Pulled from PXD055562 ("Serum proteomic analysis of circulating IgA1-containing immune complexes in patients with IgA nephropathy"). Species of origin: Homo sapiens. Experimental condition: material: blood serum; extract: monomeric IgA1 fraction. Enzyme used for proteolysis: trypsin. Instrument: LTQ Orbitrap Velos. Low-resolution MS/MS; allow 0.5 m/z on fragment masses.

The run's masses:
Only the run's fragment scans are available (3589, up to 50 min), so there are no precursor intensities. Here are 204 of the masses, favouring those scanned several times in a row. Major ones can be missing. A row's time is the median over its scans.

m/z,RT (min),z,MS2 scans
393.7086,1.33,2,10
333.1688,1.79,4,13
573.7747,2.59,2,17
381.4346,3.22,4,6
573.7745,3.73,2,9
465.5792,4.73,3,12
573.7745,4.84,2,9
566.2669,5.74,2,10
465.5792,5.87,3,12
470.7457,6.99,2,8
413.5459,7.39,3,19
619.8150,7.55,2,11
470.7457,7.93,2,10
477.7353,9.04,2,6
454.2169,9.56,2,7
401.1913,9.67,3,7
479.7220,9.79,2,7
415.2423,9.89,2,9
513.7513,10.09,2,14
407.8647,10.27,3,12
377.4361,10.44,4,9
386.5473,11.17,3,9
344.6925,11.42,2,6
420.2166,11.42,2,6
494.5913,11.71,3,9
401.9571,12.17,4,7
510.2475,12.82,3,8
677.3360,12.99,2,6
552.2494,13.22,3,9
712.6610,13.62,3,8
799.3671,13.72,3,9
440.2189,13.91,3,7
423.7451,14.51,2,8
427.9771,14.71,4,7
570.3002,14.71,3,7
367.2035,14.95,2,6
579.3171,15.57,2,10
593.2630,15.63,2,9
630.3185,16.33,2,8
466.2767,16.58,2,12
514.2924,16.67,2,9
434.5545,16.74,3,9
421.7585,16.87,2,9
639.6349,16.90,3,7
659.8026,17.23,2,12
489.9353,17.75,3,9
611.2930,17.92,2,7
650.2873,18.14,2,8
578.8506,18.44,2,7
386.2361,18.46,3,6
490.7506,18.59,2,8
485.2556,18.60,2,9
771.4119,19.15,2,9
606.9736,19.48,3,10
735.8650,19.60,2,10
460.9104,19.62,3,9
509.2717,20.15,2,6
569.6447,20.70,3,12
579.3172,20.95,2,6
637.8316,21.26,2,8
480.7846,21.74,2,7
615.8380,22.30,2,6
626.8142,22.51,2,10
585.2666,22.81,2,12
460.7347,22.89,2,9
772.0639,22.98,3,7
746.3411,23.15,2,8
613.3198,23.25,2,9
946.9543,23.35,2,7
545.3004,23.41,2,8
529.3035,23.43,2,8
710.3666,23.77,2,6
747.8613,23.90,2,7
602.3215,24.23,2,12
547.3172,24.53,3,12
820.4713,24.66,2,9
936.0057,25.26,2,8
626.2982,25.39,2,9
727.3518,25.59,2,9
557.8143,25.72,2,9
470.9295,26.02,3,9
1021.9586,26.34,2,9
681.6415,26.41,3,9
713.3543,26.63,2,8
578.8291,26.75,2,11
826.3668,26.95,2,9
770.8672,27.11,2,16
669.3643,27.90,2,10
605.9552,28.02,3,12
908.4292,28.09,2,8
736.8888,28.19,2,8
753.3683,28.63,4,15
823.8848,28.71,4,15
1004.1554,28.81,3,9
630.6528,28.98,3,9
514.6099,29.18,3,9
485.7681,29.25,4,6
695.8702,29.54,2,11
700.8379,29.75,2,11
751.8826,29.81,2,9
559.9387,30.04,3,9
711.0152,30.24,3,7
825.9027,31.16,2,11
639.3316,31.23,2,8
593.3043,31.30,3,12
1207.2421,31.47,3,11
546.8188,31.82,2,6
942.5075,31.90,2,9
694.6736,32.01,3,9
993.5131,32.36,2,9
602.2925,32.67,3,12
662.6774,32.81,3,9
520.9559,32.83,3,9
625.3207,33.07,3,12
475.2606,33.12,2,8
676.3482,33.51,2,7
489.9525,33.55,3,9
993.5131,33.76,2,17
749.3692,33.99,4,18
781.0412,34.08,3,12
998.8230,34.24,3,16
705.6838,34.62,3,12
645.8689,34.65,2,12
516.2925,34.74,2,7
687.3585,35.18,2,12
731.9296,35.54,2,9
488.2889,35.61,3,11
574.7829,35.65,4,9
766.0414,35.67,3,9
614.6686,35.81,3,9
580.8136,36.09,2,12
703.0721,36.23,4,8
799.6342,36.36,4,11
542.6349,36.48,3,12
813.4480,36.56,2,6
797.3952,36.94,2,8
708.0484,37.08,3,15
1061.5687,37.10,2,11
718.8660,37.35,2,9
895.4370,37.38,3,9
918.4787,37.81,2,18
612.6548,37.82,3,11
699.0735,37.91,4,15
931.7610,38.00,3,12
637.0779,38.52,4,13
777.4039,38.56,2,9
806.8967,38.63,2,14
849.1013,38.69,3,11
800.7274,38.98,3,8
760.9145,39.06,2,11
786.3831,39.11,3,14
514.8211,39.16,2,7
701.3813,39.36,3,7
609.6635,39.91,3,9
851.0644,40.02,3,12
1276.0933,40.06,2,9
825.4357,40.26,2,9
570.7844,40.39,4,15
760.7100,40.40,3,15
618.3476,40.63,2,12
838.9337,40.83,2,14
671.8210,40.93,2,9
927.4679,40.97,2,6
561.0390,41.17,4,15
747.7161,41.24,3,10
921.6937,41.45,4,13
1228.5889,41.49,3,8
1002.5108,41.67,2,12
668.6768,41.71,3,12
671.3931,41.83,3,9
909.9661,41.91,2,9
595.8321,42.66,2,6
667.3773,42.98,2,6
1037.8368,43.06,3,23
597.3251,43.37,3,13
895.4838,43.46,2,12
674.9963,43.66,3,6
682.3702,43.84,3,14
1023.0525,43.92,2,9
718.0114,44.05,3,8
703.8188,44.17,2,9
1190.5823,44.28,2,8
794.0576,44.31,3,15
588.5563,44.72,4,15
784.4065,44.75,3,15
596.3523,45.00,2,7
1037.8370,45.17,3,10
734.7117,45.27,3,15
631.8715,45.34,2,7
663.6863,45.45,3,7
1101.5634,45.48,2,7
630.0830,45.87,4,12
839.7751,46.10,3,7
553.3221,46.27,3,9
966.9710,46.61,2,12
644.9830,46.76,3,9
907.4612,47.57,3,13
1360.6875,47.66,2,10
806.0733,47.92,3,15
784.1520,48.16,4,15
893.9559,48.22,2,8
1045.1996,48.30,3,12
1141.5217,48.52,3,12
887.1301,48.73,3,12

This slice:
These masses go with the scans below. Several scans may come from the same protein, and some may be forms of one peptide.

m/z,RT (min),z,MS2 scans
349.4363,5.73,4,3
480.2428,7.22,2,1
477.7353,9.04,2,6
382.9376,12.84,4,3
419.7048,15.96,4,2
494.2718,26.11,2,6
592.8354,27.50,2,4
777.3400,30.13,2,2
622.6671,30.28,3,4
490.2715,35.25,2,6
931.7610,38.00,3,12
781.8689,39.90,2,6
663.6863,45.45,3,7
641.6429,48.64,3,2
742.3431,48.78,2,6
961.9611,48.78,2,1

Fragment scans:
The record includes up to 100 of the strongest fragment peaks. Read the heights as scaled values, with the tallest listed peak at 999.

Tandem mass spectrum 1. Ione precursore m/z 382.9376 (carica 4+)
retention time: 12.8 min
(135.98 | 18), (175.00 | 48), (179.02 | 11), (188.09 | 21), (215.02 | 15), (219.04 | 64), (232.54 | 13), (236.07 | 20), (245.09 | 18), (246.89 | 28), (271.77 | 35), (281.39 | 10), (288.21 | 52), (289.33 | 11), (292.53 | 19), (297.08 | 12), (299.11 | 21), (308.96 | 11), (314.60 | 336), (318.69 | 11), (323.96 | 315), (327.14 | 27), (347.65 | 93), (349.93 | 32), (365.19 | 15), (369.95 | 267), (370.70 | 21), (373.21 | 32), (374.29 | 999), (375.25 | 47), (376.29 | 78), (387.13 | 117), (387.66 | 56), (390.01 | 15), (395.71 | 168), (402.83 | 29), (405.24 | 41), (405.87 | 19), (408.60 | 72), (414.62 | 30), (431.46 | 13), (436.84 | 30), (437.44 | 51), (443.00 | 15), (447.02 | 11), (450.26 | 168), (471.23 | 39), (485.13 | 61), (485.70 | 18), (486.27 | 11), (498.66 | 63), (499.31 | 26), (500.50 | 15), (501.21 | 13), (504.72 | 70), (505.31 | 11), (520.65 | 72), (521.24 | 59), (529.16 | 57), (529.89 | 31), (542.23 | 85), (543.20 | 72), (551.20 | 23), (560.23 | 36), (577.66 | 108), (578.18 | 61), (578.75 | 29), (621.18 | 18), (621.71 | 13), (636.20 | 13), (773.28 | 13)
Interpreted peaks:
- y1, 175.00
- y2, 288.21
- y5, 560.23
- b2, 327.14
- b4, 521.24
- b6++, 387.13
- b8+++, 323.96
- b9+++, 347.65
- b10++, 577.66
- y4-H2O, 471.23
- y5-H2O, 542.23
- y7-H2O++, 369.95
- y11-H2O+++, 395.71
- a2, 299.11
- y12-H2O+++ or y12-NH3+++, 450.26
Ranking:
* YYHGDHPVANSLR | high, 99%

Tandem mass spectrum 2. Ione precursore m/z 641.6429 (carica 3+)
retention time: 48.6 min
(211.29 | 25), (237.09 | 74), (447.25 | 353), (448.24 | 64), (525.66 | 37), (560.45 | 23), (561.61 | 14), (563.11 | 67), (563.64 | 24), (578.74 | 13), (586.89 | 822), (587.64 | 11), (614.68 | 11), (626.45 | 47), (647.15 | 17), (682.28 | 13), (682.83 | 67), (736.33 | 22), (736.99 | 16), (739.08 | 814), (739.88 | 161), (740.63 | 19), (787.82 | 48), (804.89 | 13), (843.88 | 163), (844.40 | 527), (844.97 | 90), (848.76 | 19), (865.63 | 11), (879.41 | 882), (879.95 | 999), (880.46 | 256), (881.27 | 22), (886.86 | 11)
Interpreted peaks:
- y4, 563.64
- y12++, 739.08
- b4, 447.25
- b15-H2O++, 879.95
- b4 13C, 448.24
Ranking:
* DDESNLVEEKSNM[Oxidation]IRK | low, 60%
* something unlisted | low, 40%

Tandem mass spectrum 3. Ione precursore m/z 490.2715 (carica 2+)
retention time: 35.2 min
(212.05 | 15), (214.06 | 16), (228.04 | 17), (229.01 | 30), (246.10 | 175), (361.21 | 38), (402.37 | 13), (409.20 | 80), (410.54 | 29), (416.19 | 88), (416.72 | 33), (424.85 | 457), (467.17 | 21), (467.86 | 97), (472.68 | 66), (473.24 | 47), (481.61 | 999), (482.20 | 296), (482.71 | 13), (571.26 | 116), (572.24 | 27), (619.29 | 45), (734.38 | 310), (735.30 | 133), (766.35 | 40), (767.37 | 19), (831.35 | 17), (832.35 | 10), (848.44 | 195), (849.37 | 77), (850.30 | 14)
Interpreted peaks:
- y2, 246.10
- y3, 409.20
- y5, 619.29
- y6, 766.35
- b2, 214.06
- b3, 361.21
- b5, 571.26
- b6, 734.38
- b7, 848.44
- b7++, 424.85
- y2-NH3, 229.01
- b7-NH3, 831.35
- b7-NH3++ or b7-H2O++, 416.19
- precursor-H2O++, 481.61
- precursor-NH3++, 482.20
- b5 13C, 572.24
- b6 13C, 735.30
- y6 13C, 767.37
- b7-NH3 13C, 832.35
- b7 13C, 849.37
Ranking:
* GRFPLYNL | high, 99%

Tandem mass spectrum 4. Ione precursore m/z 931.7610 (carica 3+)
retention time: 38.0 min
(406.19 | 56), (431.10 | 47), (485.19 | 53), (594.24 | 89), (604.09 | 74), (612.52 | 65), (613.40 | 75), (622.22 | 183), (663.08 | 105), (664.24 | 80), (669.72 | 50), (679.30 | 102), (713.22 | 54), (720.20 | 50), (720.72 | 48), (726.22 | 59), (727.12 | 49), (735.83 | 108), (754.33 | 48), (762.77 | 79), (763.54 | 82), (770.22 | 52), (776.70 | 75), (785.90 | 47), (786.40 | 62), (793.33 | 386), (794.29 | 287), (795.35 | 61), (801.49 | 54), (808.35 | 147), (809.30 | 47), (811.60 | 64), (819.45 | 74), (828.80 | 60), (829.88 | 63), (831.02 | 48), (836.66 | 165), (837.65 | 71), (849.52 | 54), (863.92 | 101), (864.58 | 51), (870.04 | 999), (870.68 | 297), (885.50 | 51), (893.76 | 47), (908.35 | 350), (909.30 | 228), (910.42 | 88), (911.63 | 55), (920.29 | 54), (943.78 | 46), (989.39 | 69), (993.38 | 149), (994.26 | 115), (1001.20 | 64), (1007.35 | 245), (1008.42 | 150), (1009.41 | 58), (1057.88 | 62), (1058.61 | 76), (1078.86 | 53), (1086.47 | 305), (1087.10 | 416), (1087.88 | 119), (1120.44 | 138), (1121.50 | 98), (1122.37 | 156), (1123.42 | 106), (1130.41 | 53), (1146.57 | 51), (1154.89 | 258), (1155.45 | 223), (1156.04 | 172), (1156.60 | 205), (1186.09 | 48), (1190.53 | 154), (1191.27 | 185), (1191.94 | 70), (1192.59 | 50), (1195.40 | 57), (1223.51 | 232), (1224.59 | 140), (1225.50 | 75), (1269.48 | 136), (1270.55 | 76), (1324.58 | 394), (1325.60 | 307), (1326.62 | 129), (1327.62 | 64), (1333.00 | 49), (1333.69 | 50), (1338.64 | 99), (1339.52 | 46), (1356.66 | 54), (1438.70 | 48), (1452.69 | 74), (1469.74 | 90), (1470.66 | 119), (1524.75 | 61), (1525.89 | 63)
Interpreted peaks:
- y3, 406.19
- y6, 793.33
- y7, 908.35
- y8, 1007.35
- y9, 1120.44
- y10, 1223.51
- y11, 1324.58
- y13, 1524.75
- y13++, 762.77
- y18++, 1057.88
- y19++, 1086.47
- y20++, 1154.89
- y21++, 1190.53
- y23+++, 870.04
- b5, 485.19
- b6, 622.22
- b7, 679.30
- b8, 808.35
- b11, 1122.37
- b12, 1269.48
- b13, 1356.66
- b14, 1469.74
- b14++, 735.83
- b15++, 785.90
- y8-H2O, 989.39
- a6, 594.24
- y14++ or y22+++, 836.66
- b10 or y17++, 993.38
- b8 13C, 809.30
- y7 13C, 909.30
- y8 13C, 1008.42
- y9 13C, 1121.50
- b11 13C, 1123.42
- y10 13C, 1224.59
- b12 13C, 1270.55
- y11 13C, 1325.60
- y13 13C, 1525.89
Ranking:
* ADVQAHGEGQEFSITCLVDEEEMKK | high, 99%

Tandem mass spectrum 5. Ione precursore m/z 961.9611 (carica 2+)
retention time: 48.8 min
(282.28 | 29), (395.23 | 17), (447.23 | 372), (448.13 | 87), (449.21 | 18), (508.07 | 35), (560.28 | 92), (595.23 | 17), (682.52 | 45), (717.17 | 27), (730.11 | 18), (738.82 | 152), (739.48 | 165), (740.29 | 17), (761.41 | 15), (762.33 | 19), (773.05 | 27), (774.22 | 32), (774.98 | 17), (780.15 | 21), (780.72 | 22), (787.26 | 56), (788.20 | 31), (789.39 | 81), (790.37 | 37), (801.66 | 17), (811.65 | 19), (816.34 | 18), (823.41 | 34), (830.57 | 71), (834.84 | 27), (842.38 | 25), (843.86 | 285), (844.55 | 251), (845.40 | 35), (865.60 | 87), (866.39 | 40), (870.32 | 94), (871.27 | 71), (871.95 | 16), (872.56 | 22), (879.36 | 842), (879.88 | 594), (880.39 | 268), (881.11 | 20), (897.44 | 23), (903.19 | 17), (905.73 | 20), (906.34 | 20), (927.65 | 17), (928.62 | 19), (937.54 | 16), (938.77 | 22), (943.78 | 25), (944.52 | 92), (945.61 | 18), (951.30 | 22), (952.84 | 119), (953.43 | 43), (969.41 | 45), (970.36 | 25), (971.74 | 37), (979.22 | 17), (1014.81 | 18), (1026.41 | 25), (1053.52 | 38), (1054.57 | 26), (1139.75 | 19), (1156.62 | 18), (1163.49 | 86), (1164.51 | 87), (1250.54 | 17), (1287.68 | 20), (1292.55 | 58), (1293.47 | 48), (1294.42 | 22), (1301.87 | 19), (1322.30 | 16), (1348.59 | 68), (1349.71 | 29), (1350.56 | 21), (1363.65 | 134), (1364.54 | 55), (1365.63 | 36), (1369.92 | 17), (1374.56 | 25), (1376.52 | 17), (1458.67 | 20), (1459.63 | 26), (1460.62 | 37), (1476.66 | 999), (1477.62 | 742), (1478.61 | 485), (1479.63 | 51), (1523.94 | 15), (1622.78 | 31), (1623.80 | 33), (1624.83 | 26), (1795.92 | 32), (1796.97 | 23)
Interpreted peaks:
- y4, 447.23
- y5, 560.28
- y8, 897.44
- y10, 1053.52
- y13, 1374.56
- y15, 1622.78
- b7, 739.48
- b8, 870.32
- b9, 969.41
- b10, 1026.41
- b11, 1163.49
- b12, 1292.55
- b13, 1363.65
- b14, 1476.66
- b14++, 738.82
- b16++, 843.86
- b17++, 879.36
- b9-H2O, 951.30
- b14-H2O, 1458.67
- b14-NH3, 1459.63
- a8, 842.38
- precursor-H2O++, 952.84
- y4 13C, 448.13
- b7 13C, 740.29
- b9 13C, 970.36
- y10 13C, 1054.57
- b12 13C, 1293.47
- b13 13C, 1364.54
- b14 13C, 1477.62
- y15 13C, 1623.80
Ranking:
* KGDTFSCMVGHEALPLAF | high, 99%

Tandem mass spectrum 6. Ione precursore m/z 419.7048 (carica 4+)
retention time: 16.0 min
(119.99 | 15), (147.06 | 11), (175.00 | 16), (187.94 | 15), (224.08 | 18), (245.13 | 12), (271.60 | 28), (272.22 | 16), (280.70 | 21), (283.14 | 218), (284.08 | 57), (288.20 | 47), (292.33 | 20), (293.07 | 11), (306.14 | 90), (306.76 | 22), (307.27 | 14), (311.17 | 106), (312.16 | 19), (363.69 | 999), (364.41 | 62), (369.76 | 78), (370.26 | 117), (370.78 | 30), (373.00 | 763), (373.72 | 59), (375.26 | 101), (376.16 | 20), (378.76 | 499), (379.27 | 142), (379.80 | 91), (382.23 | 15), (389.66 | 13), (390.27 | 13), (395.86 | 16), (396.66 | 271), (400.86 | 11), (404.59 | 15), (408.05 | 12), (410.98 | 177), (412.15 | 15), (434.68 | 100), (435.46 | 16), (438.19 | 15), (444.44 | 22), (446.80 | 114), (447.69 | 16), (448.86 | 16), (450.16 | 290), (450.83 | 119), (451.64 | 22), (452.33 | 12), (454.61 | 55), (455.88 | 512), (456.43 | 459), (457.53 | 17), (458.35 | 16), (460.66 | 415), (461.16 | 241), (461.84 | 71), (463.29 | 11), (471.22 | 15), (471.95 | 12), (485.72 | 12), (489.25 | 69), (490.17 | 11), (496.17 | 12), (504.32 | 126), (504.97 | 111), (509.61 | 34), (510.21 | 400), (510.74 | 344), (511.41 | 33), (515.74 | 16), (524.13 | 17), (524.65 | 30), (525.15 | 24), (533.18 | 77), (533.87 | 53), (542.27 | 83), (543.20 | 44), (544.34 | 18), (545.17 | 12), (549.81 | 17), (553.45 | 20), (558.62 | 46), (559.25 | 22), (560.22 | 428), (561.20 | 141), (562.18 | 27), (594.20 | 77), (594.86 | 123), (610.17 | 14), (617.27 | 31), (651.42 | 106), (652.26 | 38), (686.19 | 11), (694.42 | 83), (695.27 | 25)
Relative to scan 1, this peptide measures about 147.07 Da heavier. The peaks in common include scan 1's y2 and y5. Shifted by that mass, divided by the ion's charge: that scan's b6++ to 460.66 (b7++ here), b8+++ to 373.00 (b9+++ here), b9+++ to 396.66 (b10+++ here), b10++ to 651.42 (b11++ here).
Interpreted peaks:
- y2, 288.20
- y3, 375.26
- y4, 489.25
- y5, 560.22
- y7++, 378.76
- y9++, 504.97
- y12+++, 455.88
- y13+++, 510.21
- b2, 311.17
- b4++, 306.14
- b7++, 460.66
- b9+++, 373.00
- b10+++, 396.66
- b11++, 651.42
- b11+++, 434.68
- y5-H2O, 542.27
- a2, 283.14
- y3 13C, 376.16
- y4 13C, 490.17
- y5 13C, 561.20
Ranking:
* FYYHGDHPVANSLR | high, 99%

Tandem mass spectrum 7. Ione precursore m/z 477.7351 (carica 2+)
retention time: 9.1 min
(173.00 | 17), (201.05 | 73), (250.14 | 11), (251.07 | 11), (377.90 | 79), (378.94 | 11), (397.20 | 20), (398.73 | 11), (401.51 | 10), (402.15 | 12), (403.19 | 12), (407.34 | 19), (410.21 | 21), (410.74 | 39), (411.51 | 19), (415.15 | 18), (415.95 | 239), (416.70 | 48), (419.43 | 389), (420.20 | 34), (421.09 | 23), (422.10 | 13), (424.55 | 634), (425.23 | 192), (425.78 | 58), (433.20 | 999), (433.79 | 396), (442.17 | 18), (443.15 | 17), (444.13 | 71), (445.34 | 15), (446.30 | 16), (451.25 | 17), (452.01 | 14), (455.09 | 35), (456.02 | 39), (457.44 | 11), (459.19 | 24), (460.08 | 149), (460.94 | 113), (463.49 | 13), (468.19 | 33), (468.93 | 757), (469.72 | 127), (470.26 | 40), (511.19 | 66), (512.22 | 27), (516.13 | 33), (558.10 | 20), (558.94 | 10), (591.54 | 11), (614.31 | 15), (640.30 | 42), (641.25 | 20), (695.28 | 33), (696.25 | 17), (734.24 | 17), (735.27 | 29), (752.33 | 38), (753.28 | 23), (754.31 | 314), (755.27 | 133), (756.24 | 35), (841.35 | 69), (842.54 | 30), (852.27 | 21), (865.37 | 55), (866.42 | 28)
Interpreted peaks:
- y5, 511.19
- y6, 640.30
- y7, 754.31
- y8, 841.35
- b2, 201.05
- b4, 444.13
- b5, 558.10
- b6, 695.28
- b7, 752.33
- b8, 865.37
- b8++, 433.20
- b7-NH3, 735.27
- precursor-H2O++, 468.93
- y5 13C, 512.22
- y6 13C, 641.25
- b6 13C, 696.25
- b7 13C, 753.28
- y7 13C, 755.27
- y8 13C, 842.54
- b8 13C, 866.42
Ranking:
* LSNENHGIA | high, 99%

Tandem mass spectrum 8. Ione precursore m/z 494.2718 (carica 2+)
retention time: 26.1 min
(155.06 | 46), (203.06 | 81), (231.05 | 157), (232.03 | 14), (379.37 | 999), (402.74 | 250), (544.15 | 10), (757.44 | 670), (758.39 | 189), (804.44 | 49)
Interpreted peaks:
- y7, 757.44
- y7++, 379.37
- b2, 231.05
- b5, 544.15
- a2, 203.06
- y7 13C, 758.39
Ranking:
* VMPICLPSK | fairly high, 90%

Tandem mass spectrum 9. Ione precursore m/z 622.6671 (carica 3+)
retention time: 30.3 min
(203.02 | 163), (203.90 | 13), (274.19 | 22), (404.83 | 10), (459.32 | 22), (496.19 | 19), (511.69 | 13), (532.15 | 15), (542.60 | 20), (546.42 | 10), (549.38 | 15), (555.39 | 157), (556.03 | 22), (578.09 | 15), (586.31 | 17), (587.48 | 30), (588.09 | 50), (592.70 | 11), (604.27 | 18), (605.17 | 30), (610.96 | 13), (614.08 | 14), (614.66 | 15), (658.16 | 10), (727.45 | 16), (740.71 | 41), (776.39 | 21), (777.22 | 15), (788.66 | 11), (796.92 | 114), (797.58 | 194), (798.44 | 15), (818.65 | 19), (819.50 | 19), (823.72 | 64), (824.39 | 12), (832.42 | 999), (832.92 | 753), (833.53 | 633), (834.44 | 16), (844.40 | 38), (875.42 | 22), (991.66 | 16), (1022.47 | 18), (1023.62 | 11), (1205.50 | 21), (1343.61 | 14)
Interpreted peaks:
- y2, 203.02
- y3, 274.19
- y7, 776.39
- y8, 875.42
- y11++, 605.17
- b8, 844.40
- b11, 1205.50
- b13++, 740.71
- b14++, 796.92
- b15++, 832.42
- b15+++, 555.39
Ranking:
* RTLTSVSVFVDHHLAPS | high, 99%

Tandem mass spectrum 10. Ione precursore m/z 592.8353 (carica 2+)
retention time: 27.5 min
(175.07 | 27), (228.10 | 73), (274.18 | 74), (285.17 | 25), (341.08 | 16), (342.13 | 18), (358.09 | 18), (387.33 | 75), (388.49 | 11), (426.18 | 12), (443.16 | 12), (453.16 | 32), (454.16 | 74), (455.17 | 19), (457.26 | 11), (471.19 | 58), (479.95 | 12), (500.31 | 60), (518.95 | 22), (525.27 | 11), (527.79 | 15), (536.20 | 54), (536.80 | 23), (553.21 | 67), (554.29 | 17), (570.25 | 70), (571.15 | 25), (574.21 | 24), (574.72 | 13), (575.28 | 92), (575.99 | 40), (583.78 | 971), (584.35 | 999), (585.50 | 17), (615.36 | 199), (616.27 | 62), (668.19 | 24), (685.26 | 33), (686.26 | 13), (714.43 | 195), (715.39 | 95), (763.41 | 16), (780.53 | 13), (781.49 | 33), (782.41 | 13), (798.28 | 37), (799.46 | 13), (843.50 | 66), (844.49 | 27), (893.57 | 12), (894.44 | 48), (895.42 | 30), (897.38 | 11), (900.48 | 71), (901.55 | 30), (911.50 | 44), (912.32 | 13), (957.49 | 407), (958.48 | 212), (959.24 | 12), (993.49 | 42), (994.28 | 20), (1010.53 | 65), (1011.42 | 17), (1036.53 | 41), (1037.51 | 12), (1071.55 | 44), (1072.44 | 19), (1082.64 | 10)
Interpreted peaks:
- y1, 175.07
- y2, 274.18
- y6, 615.36
- y9, 957.49
- y10, 1071.55
- b2, 228.10
- b5, 570.25
- b9, 911.50
- b10, 1010.53
- b5-NH3, 553.21
- b9-NH3, 894.44
- b10-NH3, 993.49
- precursor-H2O++, 583.78
- b5-NH3 13C, 554.29
- b5 13C, 571.15
- y6 13C, 616.27
- b9-NH3 13C, 895.42
- b9 13C, 912.32
- y9 13C, 958.48
- b10 13C, 1011.42
- y10 13C, 1072.44
Ranking:
* LNLTQGNAVVR | fairly high, 85%
* something unlisted | very low, 15%

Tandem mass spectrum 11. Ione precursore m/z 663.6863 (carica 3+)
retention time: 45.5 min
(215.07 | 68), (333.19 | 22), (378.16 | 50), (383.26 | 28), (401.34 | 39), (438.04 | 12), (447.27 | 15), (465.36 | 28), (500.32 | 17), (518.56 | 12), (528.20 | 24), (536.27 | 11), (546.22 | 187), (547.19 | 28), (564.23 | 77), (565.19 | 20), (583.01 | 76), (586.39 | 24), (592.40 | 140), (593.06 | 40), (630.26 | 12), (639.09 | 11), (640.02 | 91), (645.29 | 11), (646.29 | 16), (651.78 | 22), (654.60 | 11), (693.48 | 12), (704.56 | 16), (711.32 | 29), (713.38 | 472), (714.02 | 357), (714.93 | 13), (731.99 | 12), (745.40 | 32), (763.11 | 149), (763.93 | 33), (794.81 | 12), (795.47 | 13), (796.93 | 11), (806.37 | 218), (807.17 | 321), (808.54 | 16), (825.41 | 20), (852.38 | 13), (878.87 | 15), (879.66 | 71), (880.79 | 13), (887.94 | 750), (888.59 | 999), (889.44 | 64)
Interpreted peaks:
- y3, 401.34
- y10++, 583.01
- y11++, 640.02
- y12++, 713.38
- y13++, 763.11
- y14++, 806.37
- y15++, 887.94
- y15+++, 592.40
- b2, 215.07
- b3, 378.16
- b5, 564.23
- b6, 711.32
- b7, 825.41
- b13++, 745.40
- y3-H2O, 383.26
- b5-H2O, 546.22
- b5-H2O 13C, 547.19
- b5 13C, 565.19
Ranking:
* TLYSVFNPSDHDLVLIR | high, 99%

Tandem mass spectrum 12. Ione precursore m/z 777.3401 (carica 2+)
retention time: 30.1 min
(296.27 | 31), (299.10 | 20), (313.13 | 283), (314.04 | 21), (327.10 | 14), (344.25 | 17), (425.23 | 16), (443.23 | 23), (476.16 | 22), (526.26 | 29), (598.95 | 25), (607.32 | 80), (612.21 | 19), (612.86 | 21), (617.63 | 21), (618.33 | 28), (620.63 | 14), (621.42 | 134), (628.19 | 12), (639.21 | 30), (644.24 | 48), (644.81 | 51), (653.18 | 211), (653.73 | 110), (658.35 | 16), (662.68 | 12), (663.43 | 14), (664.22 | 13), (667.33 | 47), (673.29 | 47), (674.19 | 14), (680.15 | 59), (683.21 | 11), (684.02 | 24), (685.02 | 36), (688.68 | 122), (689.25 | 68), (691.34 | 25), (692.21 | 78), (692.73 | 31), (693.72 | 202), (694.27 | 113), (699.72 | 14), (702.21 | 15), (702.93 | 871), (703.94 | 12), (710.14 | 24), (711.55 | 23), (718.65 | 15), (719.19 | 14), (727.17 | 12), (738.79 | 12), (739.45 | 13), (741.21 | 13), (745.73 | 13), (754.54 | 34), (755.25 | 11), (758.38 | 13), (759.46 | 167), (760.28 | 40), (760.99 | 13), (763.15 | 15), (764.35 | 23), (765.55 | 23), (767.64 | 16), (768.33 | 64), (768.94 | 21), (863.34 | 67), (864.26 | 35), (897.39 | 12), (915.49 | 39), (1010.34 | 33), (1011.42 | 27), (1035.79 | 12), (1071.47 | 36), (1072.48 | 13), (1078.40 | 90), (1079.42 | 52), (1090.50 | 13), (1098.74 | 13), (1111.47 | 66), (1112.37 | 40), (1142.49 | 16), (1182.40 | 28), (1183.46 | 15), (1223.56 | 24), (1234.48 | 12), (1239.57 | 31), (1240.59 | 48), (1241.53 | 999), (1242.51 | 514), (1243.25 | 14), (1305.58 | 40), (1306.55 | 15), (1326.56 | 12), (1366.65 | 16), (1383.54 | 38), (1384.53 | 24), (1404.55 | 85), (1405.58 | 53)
Interpreted peaks:
- y2, 313.13
- y3, 476.16
- y4, 639.21
- y6, 863.34
- y7, 1010.34
- y8, 1111.47
- y9, 1182.40
- y10, 1239.57
- y12, 1383.54
- b6, 443.23
- b8, 691.34
- b10, 915.49
- b11, 1078.40
- b12, 1241.53
- b12++, 621.42
- b13, 1404.55
- b13++, 702.93
- b7-H2O, 526.26
- b8-H2O, 673.29
- b12-H2O, 1223.56
- precursor-H2O++, 768.33
- b8-H2O 13C, 674.19
- y6 13C, 864.26
- b11 13C, 1079.42
- y8 13C, 1112.37
- y9 13C, 1183.46
- b12 13C, 1242.51
- y12 13C, 1384.53
- b13 13C, 1405.58
Ranking:
* AVGSGATFSHYYYM | high, 99%

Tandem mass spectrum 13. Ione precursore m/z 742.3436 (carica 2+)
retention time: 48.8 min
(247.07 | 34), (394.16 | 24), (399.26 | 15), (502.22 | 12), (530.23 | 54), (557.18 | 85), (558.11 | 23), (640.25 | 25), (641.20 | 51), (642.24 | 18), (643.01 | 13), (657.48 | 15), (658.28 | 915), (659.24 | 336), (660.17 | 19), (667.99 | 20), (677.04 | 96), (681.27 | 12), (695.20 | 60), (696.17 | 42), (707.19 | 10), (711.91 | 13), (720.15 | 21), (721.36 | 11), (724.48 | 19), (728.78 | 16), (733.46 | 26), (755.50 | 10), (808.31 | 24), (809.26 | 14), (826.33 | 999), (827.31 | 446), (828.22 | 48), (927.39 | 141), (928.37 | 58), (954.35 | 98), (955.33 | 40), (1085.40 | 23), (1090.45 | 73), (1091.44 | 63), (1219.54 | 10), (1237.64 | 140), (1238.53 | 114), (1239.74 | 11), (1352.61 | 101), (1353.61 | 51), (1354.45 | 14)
Interpreted peaks:
- y2, 247.07
- y3, 394.16
- y4, 557.18
- y7, 826.33
- y8, 954.35
- y9, 1085.40
- b5, 530.23
- b6, 658.28
- b9, 927.39
- b10, 1090.45
- b11, 1237.64
- b12, 1352.61
- y7-H2O, 808.31
- b6-H2O, 640.25
- b6-NH3, 641.20
- b11-H2O, 1219.54
- precursor-H2O++, 733.46
- y4 13C, 558.11
- b6-NH3 13C, 642.24
- b6 13C, 659.24
- y7-H2O 13C, 809.26
- y7 13C, 827.31
- b9 13C, 928.37
- y8 13C, 955.33
- b10 13C, 1091.44
- b11 13C, 1238.53
Ranking:
* ILGDMQPGDYFDL | high, 99%

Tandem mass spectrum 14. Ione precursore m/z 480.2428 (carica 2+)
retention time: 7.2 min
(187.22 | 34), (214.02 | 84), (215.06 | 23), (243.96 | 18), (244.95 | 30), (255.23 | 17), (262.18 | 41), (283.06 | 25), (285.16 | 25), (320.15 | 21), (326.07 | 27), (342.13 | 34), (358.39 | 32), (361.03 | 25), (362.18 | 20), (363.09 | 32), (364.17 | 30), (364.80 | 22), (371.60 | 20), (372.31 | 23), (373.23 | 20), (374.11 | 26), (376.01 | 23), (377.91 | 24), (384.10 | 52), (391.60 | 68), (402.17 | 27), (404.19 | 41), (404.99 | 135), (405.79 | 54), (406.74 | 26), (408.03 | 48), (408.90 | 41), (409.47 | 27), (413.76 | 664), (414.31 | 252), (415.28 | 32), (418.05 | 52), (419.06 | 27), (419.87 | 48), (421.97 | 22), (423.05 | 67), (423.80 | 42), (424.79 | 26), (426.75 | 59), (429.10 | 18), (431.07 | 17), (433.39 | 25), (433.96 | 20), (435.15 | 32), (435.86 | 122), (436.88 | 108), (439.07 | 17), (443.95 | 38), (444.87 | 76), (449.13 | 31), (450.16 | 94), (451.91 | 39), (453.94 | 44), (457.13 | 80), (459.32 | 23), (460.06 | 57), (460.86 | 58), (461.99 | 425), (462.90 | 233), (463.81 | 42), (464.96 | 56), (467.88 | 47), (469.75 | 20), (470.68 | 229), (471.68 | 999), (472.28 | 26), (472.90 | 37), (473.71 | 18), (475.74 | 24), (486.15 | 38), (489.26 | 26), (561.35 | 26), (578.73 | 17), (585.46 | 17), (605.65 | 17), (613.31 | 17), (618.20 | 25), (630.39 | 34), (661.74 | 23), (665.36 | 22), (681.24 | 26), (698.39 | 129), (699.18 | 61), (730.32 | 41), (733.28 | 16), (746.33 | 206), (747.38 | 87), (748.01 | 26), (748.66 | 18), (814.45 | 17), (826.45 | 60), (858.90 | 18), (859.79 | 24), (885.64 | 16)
Interpreted peaks:
- y2, 262.18
- y4, 489.26
- y5, 618.20
- y6, 746.33
- b2, 214.02
- b3, 342.13
- b6, 698.39
- b7, 826.45
- b7++, 413.76
- precursor-H2O++, 471.68
- y6 13C, 747.38
Ranking:
* NVKENIQD | high, 99%

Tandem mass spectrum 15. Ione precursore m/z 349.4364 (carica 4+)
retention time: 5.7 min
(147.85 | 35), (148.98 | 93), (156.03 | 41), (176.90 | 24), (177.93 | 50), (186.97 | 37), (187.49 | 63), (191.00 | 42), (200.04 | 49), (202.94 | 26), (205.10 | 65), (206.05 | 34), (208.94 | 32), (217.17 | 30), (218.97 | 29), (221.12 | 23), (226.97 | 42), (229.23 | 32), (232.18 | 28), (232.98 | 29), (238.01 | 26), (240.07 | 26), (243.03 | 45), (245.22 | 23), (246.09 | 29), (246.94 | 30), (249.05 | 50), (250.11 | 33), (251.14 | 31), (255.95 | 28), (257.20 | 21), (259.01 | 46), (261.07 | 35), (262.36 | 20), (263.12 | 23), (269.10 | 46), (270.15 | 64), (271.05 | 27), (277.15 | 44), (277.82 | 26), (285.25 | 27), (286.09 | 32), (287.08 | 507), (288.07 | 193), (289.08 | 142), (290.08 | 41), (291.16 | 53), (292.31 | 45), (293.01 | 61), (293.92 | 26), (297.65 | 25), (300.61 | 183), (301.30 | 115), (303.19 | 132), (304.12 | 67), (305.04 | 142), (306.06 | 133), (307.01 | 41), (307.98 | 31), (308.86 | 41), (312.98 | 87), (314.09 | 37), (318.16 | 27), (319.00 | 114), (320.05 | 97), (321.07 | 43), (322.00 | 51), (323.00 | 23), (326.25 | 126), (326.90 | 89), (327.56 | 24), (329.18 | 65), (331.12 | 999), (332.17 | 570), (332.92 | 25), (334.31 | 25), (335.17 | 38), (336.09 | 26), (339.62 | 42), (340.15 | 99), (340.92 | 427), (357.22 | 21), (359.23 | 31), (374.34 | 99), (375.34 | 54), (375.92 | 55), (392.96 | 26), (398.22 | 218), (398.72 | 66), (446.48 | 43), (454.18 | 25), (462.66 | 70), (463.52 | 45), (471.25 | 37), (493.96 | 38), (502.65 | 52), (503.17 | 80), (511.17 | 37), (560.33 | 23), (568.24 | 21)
Interpreted peaks:
- y2, 303.19
- y3, 374.34
- y7++, 398.22
- b2, 270.15
- b4, 471.25
- b5++, 300.61
- b3-NH3, 340.15
- y6++ or y9-H2O+++, 340.92
Ranking:
* RLSNENHGIAQR | fairly high, 90%

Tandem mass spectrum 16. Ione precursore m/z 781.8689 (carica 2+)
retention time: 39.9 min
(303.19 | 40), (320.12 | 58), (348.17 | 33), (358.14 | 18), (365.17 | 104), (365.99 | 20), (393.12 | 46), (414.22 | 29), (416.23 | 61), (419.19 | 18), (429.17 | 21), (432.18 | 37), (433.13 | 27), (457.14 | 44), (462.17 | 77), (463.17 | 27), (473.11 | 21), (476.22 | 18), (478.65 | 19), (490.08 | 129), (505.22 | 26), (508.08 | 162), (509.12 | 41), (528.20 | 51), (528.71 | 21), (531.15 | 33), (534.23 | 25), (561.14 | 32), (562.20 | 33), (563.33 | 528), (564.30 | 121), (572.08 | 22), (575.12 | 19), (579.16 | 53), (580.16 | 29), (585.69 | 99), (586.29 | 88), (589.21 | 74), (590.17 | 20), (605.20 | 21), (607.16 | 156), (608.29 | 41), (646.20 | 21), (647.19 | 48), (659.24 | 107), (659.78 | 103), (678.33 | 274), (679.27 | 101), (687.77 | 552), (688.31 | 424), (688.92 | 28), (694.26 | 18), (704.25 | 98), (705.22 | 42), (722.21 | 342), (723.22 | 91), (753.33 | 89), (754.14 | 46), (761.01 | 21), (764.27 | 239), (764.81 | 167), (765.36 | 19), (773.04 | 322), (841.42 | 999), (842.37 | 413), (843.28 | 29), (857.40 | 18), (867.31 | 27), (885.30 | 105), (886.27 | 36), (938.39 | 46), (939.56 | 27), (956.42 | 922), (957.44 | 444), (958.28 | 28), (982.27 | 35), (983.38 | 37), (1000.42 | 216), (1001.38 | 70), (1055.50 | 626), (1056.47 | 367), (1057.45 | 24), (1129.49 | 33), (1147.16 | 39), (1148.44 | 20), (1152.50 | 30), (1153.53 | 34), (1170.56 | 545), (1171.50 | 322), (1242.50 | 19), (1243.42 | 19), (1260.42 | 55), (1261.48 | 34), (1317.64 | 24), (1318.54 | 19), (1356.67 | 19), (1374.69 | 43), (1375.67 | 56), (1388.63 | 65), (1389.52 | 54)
Interpreted peaks:
- y2, 303.19
- y3, 416.23
- y4, 563.33
- y5, 678.33
- y6, 841.42
- y7, 956.42
- y8, 1055.50
- y8++, 528.20
- y9, 1170.56
- y9++, 585.69
- y10, 1317.64
- y10++, 659.24
- y11, 1374.69
- y11++, 687.77
- y12++, 753.33
- b4, 393.12
- b5, 508.08
- b6, 607.16
- b7, 722.21
- b8, 885.30
- b9, 1000.42
- b11, 1260.42
- b12, 1388.63
- y7-H2O, 938.39
- y9-H2O, 1152.50
- y9-NH3, 1153.53
- b5-H2O, 490.08
- b6-H2O, 589.21
- b7-H2O, 704.25
- b8-H2O, 867.31
- b9-H2O, 982.27
- b11-H2O, 1242.50
- a4, 365.17
- precursor-H2O++, 773.04
- b5 13C, 509.12
- y4 13C, 564.30
- b6-H2O 13C, 590.17
- b6 13C, 608.29
- y5 13C, 679.27
- b7-H2O 13C, 705.22
- b7 13C, 723.22
- y6 13C, 842.37
- b8 13C, 886.27
- y7-H2O 13C, 939.56
- y7 13C, 957.44
- b9 13C, 1001.38
- y8 13C, 1056.47
- y9 13C, 1171.50
- b11 13C, 1261.48
- y10 13C, 1318.54
- b12 13C, 1389.52
Ranking:
* GMGFDVDYDFLKR | high, 99%

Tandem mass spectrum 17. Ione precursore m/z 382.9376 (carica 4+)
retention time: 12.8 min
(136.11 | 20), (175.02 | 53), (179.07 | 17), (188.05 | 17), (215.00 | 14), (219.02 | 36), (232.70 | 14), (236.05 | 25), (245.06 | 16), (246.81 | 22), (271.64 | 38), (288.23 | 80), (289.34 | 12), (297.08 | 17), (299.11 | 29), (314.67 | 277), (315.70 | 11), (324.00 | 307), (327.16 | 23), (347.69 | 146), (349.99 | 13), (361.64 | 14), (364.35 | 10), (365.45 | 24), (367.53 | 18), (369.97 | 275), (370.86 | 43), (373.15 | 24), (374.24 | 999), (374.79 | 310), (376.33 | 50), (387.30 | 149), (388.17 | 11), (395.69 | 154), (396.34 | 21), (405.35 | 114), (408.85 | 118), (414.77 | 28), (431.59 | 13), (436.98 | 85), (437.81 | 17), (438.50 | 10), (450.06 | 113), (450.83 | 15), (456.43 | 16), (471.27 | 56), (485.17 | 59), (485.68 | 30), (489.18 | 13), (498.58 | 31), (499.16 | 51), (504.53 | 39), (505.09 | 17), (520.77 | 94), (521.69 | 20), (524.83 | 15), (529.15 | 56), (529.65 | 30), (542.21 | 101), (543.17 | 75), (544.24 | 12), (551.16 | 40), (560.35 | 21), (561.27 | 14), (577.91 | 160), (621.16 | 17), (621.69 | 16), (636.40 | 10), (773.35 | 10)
Same precursor as scan 1 and at about the same time. The peaks in common include that scan's b6++, b8+++, b9+++, b10++, y1 and y2.
Interpreted peaks:
- y1, 175.02
- y2, 288.23
- y3, 374.79
- y9++, 504.53
- b6++, 387.30
- b8++, 485.17
- b8+++, 324.00
- b9++, 520.77
- b9+++, 347.69
- b10++, 577.91
- y5-H2O, 542.21
- y7-NH3++ or y7-H2O++, 369.97
Ranking:
* YYHGDHPVANSLR | high, 99%

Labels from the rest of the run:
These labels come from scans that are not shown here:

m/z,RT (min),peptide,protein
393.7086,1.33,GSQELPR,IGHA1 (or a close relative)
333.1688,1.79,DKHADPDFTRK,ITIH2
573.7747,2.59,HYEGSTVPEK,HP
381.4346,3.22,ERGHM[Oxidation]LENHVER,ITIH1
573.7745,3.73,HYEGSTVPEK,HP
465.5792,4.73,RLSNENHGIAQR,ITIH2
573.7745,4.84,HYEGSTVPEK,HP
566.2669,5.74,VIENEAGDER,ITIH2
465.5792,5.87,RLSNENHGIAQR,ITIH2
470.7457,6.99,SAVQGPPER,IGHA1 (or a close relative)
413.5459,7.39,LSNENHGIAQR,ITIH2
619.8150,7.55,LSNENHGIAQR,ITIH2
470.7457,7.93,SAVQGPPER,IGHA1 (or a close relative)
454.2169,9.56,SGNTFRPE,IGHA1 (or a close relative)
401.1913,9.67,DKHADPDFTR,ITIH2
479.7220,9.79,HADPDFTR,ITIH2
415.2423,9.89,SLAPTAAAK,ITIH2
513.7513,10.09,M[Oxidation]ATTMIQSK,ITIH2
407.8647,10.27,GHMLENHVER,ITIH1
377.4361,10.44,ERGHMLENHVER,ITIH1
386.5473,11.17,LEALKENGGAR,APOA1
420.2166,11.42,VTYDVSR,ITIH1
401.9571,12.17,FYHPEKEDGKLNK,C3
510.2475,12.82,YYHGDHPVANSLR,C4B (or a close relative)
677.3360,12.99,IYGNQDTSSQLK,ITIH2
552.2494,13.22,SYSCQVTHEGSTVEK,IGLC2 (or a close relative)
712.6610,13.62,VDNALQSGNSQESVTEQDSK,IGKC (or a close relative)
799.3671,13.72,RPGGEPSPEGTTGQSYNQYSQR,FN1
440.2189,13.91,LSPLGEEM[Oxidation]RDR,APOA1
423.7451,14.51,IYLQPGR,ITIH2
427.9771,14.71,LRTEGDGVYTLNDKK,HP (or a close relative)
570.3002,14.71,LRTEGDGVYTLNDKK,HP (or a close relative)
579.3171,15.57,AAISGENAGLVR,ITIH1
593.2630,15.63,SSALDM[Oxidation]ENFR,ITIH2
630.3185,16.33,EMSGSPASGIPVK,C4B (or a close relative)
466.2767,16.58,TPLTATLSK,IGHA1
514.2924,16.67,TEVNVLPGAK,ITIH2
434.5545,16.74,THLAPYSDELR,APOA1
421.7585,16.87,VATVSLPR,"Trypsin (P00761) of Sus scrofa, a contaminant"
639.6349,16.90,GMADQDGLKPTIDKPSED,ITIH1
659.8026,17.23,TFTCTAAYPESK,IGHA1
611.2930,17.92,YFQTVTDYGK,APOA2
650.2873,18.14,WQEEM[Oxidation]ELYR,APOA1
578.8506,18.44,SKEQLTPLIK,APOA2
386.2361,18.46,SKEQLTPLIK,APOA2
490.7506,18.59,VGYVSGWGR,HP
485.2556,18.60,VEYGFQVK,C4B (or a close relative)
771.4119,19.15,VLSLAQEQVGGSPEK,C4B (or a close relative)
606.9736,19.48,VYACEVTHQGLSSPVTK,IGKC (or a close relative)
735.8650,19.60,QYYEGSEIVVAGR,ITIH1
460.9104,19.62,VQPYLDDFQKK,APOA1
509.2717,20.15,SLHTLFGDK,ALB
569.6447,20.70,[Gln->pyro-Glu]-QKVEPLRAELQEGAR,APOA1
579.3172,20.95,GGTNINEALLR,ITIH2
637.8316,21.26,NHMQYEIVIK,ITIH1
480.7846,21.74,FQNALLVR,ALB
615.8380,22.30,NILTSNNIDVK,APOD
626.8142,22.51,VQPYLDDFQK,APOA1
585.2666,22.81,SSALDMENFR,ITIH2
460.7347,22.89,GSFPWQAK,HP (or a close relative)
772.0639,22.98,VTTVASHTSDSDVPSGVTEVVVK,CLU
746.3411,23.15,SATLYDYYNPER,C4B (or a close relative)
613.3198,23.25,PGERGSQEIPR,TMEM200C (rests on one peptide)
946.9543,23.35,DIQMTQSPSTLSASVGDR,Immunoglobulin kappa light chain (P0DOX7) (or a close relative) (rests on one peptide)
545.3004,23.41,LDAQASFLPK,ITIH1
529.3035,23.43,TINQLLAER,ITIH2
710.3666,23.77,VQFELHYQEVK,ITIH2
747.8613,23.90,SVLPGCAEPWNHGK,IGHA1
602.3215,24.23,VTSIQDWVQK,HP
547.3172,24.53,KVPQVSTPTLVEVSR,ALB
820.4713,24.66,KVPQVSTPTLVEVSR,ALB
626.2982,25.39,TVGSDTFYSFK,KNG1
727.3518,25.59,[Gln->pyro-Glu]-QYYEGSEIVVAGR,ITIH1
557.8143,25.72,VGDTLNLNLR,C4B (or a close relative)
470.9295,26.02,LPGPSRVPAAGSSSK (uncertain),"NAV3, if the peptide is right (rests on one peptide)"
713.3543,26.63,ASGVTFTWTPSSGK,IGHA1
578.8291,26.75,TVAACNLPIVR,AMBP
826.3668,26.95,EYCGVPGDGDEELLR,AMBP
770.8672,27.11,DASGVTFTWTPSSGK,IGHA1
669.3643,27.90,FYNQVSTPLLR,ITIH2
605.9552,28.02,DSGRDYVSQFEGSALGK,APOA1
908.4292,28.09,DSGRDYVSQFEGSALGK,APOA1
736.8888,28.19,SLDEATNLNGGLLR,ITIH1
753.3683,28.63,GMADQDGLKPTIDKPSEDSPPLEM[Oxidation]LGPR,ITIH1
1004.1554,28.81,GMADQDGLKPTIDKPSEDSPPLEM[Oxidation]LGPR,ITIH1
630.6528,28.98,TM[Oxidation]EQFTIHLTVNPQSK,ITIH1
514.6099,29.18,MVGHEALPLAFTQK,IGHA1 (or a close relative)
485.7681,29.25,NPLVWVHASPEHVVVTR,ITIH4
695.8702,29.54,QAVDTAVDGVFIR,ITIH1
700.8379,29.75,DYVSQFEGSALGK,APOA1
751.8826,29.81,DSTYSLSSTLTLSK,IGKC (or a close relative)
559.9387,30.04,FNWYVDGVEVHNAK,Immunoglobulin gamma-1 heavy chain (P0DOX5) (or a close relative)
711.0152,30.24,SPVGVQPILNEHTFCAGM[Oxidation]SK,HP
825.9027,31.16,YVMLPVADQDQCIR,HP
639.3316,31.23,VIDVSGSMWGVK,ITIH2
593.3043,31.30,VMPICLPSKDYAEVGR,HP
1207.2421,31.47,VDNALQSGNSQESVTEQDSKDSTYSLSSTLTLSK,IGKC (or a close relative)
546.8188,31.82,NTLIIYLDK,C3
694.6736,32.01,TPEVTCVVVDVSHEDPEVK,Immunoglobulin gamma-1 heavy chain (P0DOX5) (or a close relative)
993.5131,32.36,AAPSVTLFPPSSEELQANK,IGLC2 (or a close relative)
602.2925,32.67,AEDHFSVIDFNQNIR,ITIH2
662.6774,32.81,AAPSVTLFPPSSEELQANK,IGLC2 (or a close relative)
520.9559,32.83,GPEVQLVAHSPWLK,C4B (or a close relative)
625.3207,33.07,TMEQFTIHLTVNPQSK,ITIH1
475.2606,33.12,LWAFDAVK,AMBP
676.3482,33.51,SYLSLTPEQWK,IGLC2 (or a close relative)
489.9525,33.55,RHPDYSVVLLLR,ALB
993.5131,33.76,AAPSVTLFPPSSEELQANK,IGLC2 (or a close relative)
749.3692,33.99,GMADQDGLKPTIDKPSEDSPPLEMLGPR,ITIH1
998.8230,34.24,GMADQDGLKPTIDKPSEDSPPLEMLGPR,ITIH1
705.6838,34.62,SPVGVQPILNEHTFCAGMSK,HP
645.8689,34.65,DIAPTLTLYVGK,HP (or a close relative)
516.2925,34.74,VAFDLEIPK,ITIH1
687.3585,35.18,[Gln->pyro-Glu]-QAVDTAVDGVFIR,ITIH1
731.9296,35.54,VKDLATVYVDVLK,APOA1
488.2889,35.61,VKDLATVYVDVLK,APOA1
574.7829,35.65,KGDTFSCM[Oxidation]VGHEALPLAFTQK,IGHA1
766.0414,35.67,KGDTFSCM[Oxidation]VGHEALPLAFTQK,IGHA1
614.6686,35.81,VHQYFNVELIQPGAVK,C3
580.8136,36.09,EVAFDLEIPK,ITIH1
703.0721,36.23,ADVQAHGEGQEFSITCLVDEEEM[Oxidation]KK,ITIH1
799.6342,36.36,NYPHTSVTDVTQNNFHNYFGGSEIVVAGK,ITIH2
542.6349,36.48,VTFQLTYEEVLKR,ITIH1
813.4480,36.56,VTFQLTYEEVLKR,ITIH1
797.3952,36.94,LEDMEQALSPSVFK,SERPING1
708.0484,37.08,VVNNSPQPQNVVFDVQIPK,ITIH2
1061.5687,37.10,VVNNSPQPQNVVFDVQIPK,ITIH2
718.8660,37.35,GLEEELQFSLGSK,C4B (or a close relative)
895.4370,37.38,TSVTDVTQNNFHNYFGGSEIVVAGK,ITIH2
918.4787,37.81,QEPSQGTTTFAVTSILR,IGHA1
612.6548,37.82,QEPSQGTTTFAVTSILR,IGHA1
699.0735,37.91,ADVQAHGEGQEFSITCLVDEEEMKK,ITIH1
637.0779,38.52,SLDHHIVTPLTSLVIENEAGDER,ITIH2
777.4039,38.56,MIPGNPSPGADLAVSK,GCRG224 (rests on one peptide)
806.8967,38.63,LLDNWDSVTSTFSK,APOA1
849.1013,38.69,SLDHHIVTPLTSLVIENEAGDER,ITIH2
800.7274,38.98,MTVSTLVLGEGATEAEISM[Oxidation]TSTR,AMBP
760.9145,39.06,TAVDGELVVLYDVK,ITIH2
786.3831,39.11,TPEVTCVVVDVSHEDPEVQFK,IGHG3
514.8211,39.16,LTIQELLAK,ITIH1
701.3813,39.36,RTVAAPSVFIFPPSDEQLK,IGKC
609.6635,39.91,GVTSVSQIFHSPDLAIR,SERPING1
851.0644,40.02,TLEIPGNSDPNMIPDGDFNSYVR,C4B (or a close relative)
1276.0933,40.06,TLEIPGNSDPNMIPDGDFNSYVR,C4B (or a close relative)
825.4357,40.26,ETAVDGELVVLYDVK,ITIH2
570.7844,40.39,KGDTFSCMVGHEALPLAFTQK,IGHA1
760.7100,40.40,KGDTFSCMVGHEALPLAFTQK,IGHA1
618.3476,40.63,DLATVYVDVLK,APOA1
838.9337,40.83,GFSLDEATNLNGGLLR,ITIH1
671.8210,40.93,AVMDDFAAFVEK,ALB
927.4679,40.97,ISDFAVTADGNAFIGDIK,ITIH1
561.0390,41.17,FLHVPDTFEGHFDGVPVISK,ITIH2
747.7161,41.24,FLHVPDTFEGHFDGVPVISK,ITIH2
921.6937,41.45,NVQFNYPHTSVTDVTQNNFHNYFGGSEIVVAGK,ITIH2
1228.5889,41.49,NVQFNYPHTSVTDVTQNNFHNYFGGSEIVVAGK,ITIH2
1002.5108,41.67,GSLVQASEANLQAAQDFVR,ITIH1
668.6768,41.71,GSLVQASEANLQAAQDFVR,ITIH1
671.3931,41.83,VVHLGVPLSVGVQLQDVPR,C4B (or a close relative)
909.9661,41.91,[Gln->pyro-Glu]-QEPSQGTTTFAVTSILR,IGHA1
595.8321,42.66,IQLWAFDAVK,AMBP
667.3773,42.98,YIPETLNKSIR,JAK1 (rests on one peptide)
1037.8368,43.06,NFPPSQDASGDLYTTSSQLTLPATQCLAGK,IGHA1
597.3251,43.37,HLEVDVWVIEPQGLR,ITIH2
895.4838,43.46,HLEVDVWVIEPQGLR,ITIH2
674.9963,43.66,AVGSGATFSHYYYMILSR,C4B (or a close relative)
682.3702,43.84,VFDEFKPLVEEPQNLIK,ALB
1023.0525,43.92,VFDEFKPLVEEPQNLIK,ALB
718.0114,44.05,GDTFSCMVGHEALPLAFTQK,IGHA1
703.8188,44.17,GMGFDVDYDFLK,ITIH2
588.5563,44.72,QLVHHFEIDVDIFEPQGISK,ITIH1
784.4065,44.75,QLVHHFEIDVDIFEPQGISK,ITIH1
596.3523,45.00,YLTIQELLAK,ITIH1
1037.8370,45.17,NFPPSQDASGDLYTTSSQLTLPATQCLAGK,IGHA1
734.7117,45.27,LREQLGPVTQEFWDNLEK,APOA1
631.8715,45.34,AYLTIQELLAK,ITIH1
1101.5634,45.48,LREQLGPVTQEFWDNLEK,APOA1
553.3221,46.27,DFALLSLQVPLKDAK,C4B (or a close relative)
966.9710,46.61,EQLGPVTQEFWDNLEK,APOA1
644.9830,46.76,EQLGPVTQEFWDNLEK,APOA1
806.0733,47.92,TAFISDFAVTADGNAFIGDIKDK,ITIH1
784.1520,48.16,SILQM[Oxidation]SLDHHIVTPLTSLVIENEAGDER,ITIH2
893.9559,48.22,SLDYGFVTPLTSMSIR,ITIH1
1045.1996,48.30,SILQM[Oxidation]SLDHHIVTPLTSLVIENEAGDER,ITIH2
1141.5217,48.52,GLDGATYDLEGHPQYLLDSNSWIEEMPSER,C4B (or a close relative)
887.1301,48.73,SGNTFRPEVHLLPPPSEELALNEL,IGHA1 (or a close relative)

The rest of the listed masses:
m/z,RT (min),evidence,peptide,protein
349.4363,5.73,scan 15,RLSNENHGIAQR,ITIH2
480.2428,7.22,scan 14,NVKENIQD,ITIH2
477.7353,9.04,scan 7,LSNENHGIA,ITIH2
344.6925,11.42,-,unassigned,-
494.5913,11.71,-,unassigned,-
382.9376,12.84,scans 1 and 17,YYHGDHPVANSLR,C4B (or a close relative)
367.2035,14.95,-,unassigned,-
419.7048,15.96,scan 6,FYYHGDHPVANSLR,C4B (or a close relative)
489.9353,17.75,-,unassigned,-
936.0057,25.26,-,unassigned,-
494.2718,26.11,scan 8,VMPICLPSK,HP (or a close relative)
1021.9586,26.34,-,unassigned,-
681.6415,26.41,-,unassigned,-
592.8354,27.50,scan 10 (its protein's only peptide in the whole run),LNLTQGNAVVR,TNRC6C (rests on one peptide)
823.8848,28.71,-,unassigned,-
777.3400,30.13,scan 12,AVGSGATFSHYYYM,C4B (or a close relative)
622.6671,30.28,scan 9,RTLTSVSVFVDHHLAPS,C4B (or a close relative)
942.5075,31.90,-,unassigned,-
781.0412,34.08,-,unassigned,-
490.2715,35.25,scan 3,GRFPLYNL,ITIH1
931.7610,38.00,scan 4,ADVQAHGEGQEFSITCLVDEEEMKK,ITIH1
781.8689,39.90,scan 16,GMGFDVDYDFLKR,ITIH2
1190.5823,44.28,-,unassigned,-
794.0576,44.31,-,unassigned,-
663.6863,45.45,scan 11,TLYSVFNPSDHDLVLIR,HGFAC
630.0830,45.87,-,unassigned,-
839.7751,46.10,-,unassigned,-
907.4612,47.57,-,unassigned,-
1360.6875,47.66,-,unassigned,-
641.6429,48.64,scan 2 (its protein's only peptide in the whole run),DDESNLVEEKSNM[Oxidation]IRK (uncertain),"KLC1, if the peptide is right (rests on one peptide)"
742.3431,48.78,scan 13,ILGDMQPGDYFDL,ITIH1
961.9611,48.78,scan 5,KGDTFSCMVGHEALPLAF,IGHA1

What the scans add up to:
- Scans 1, 6, 9, 12 and 17: 4 peptides of Complement C4-B (C4B, P0C0L5). These scans cover residues 495-508, 524-540 and 546-559 of its 1744 residues. Each could also come from a close relative.
- Scans 3, 4 and 13: 3 peptides of Inter-alpha-trypsin inhibitor heavy chain H1 (ITIH1, P19827). These scans cover residues 318-330, 426-433 and 525-549 of its 911 residues.
- Scans 7, 14, 15 and 16: 4 peptides of Inter-alpha-trypsin inhibitor heavy chain H2 (ITIH2, P19823). These scans cover residues 437-444 and 452-475 of its 946 residues.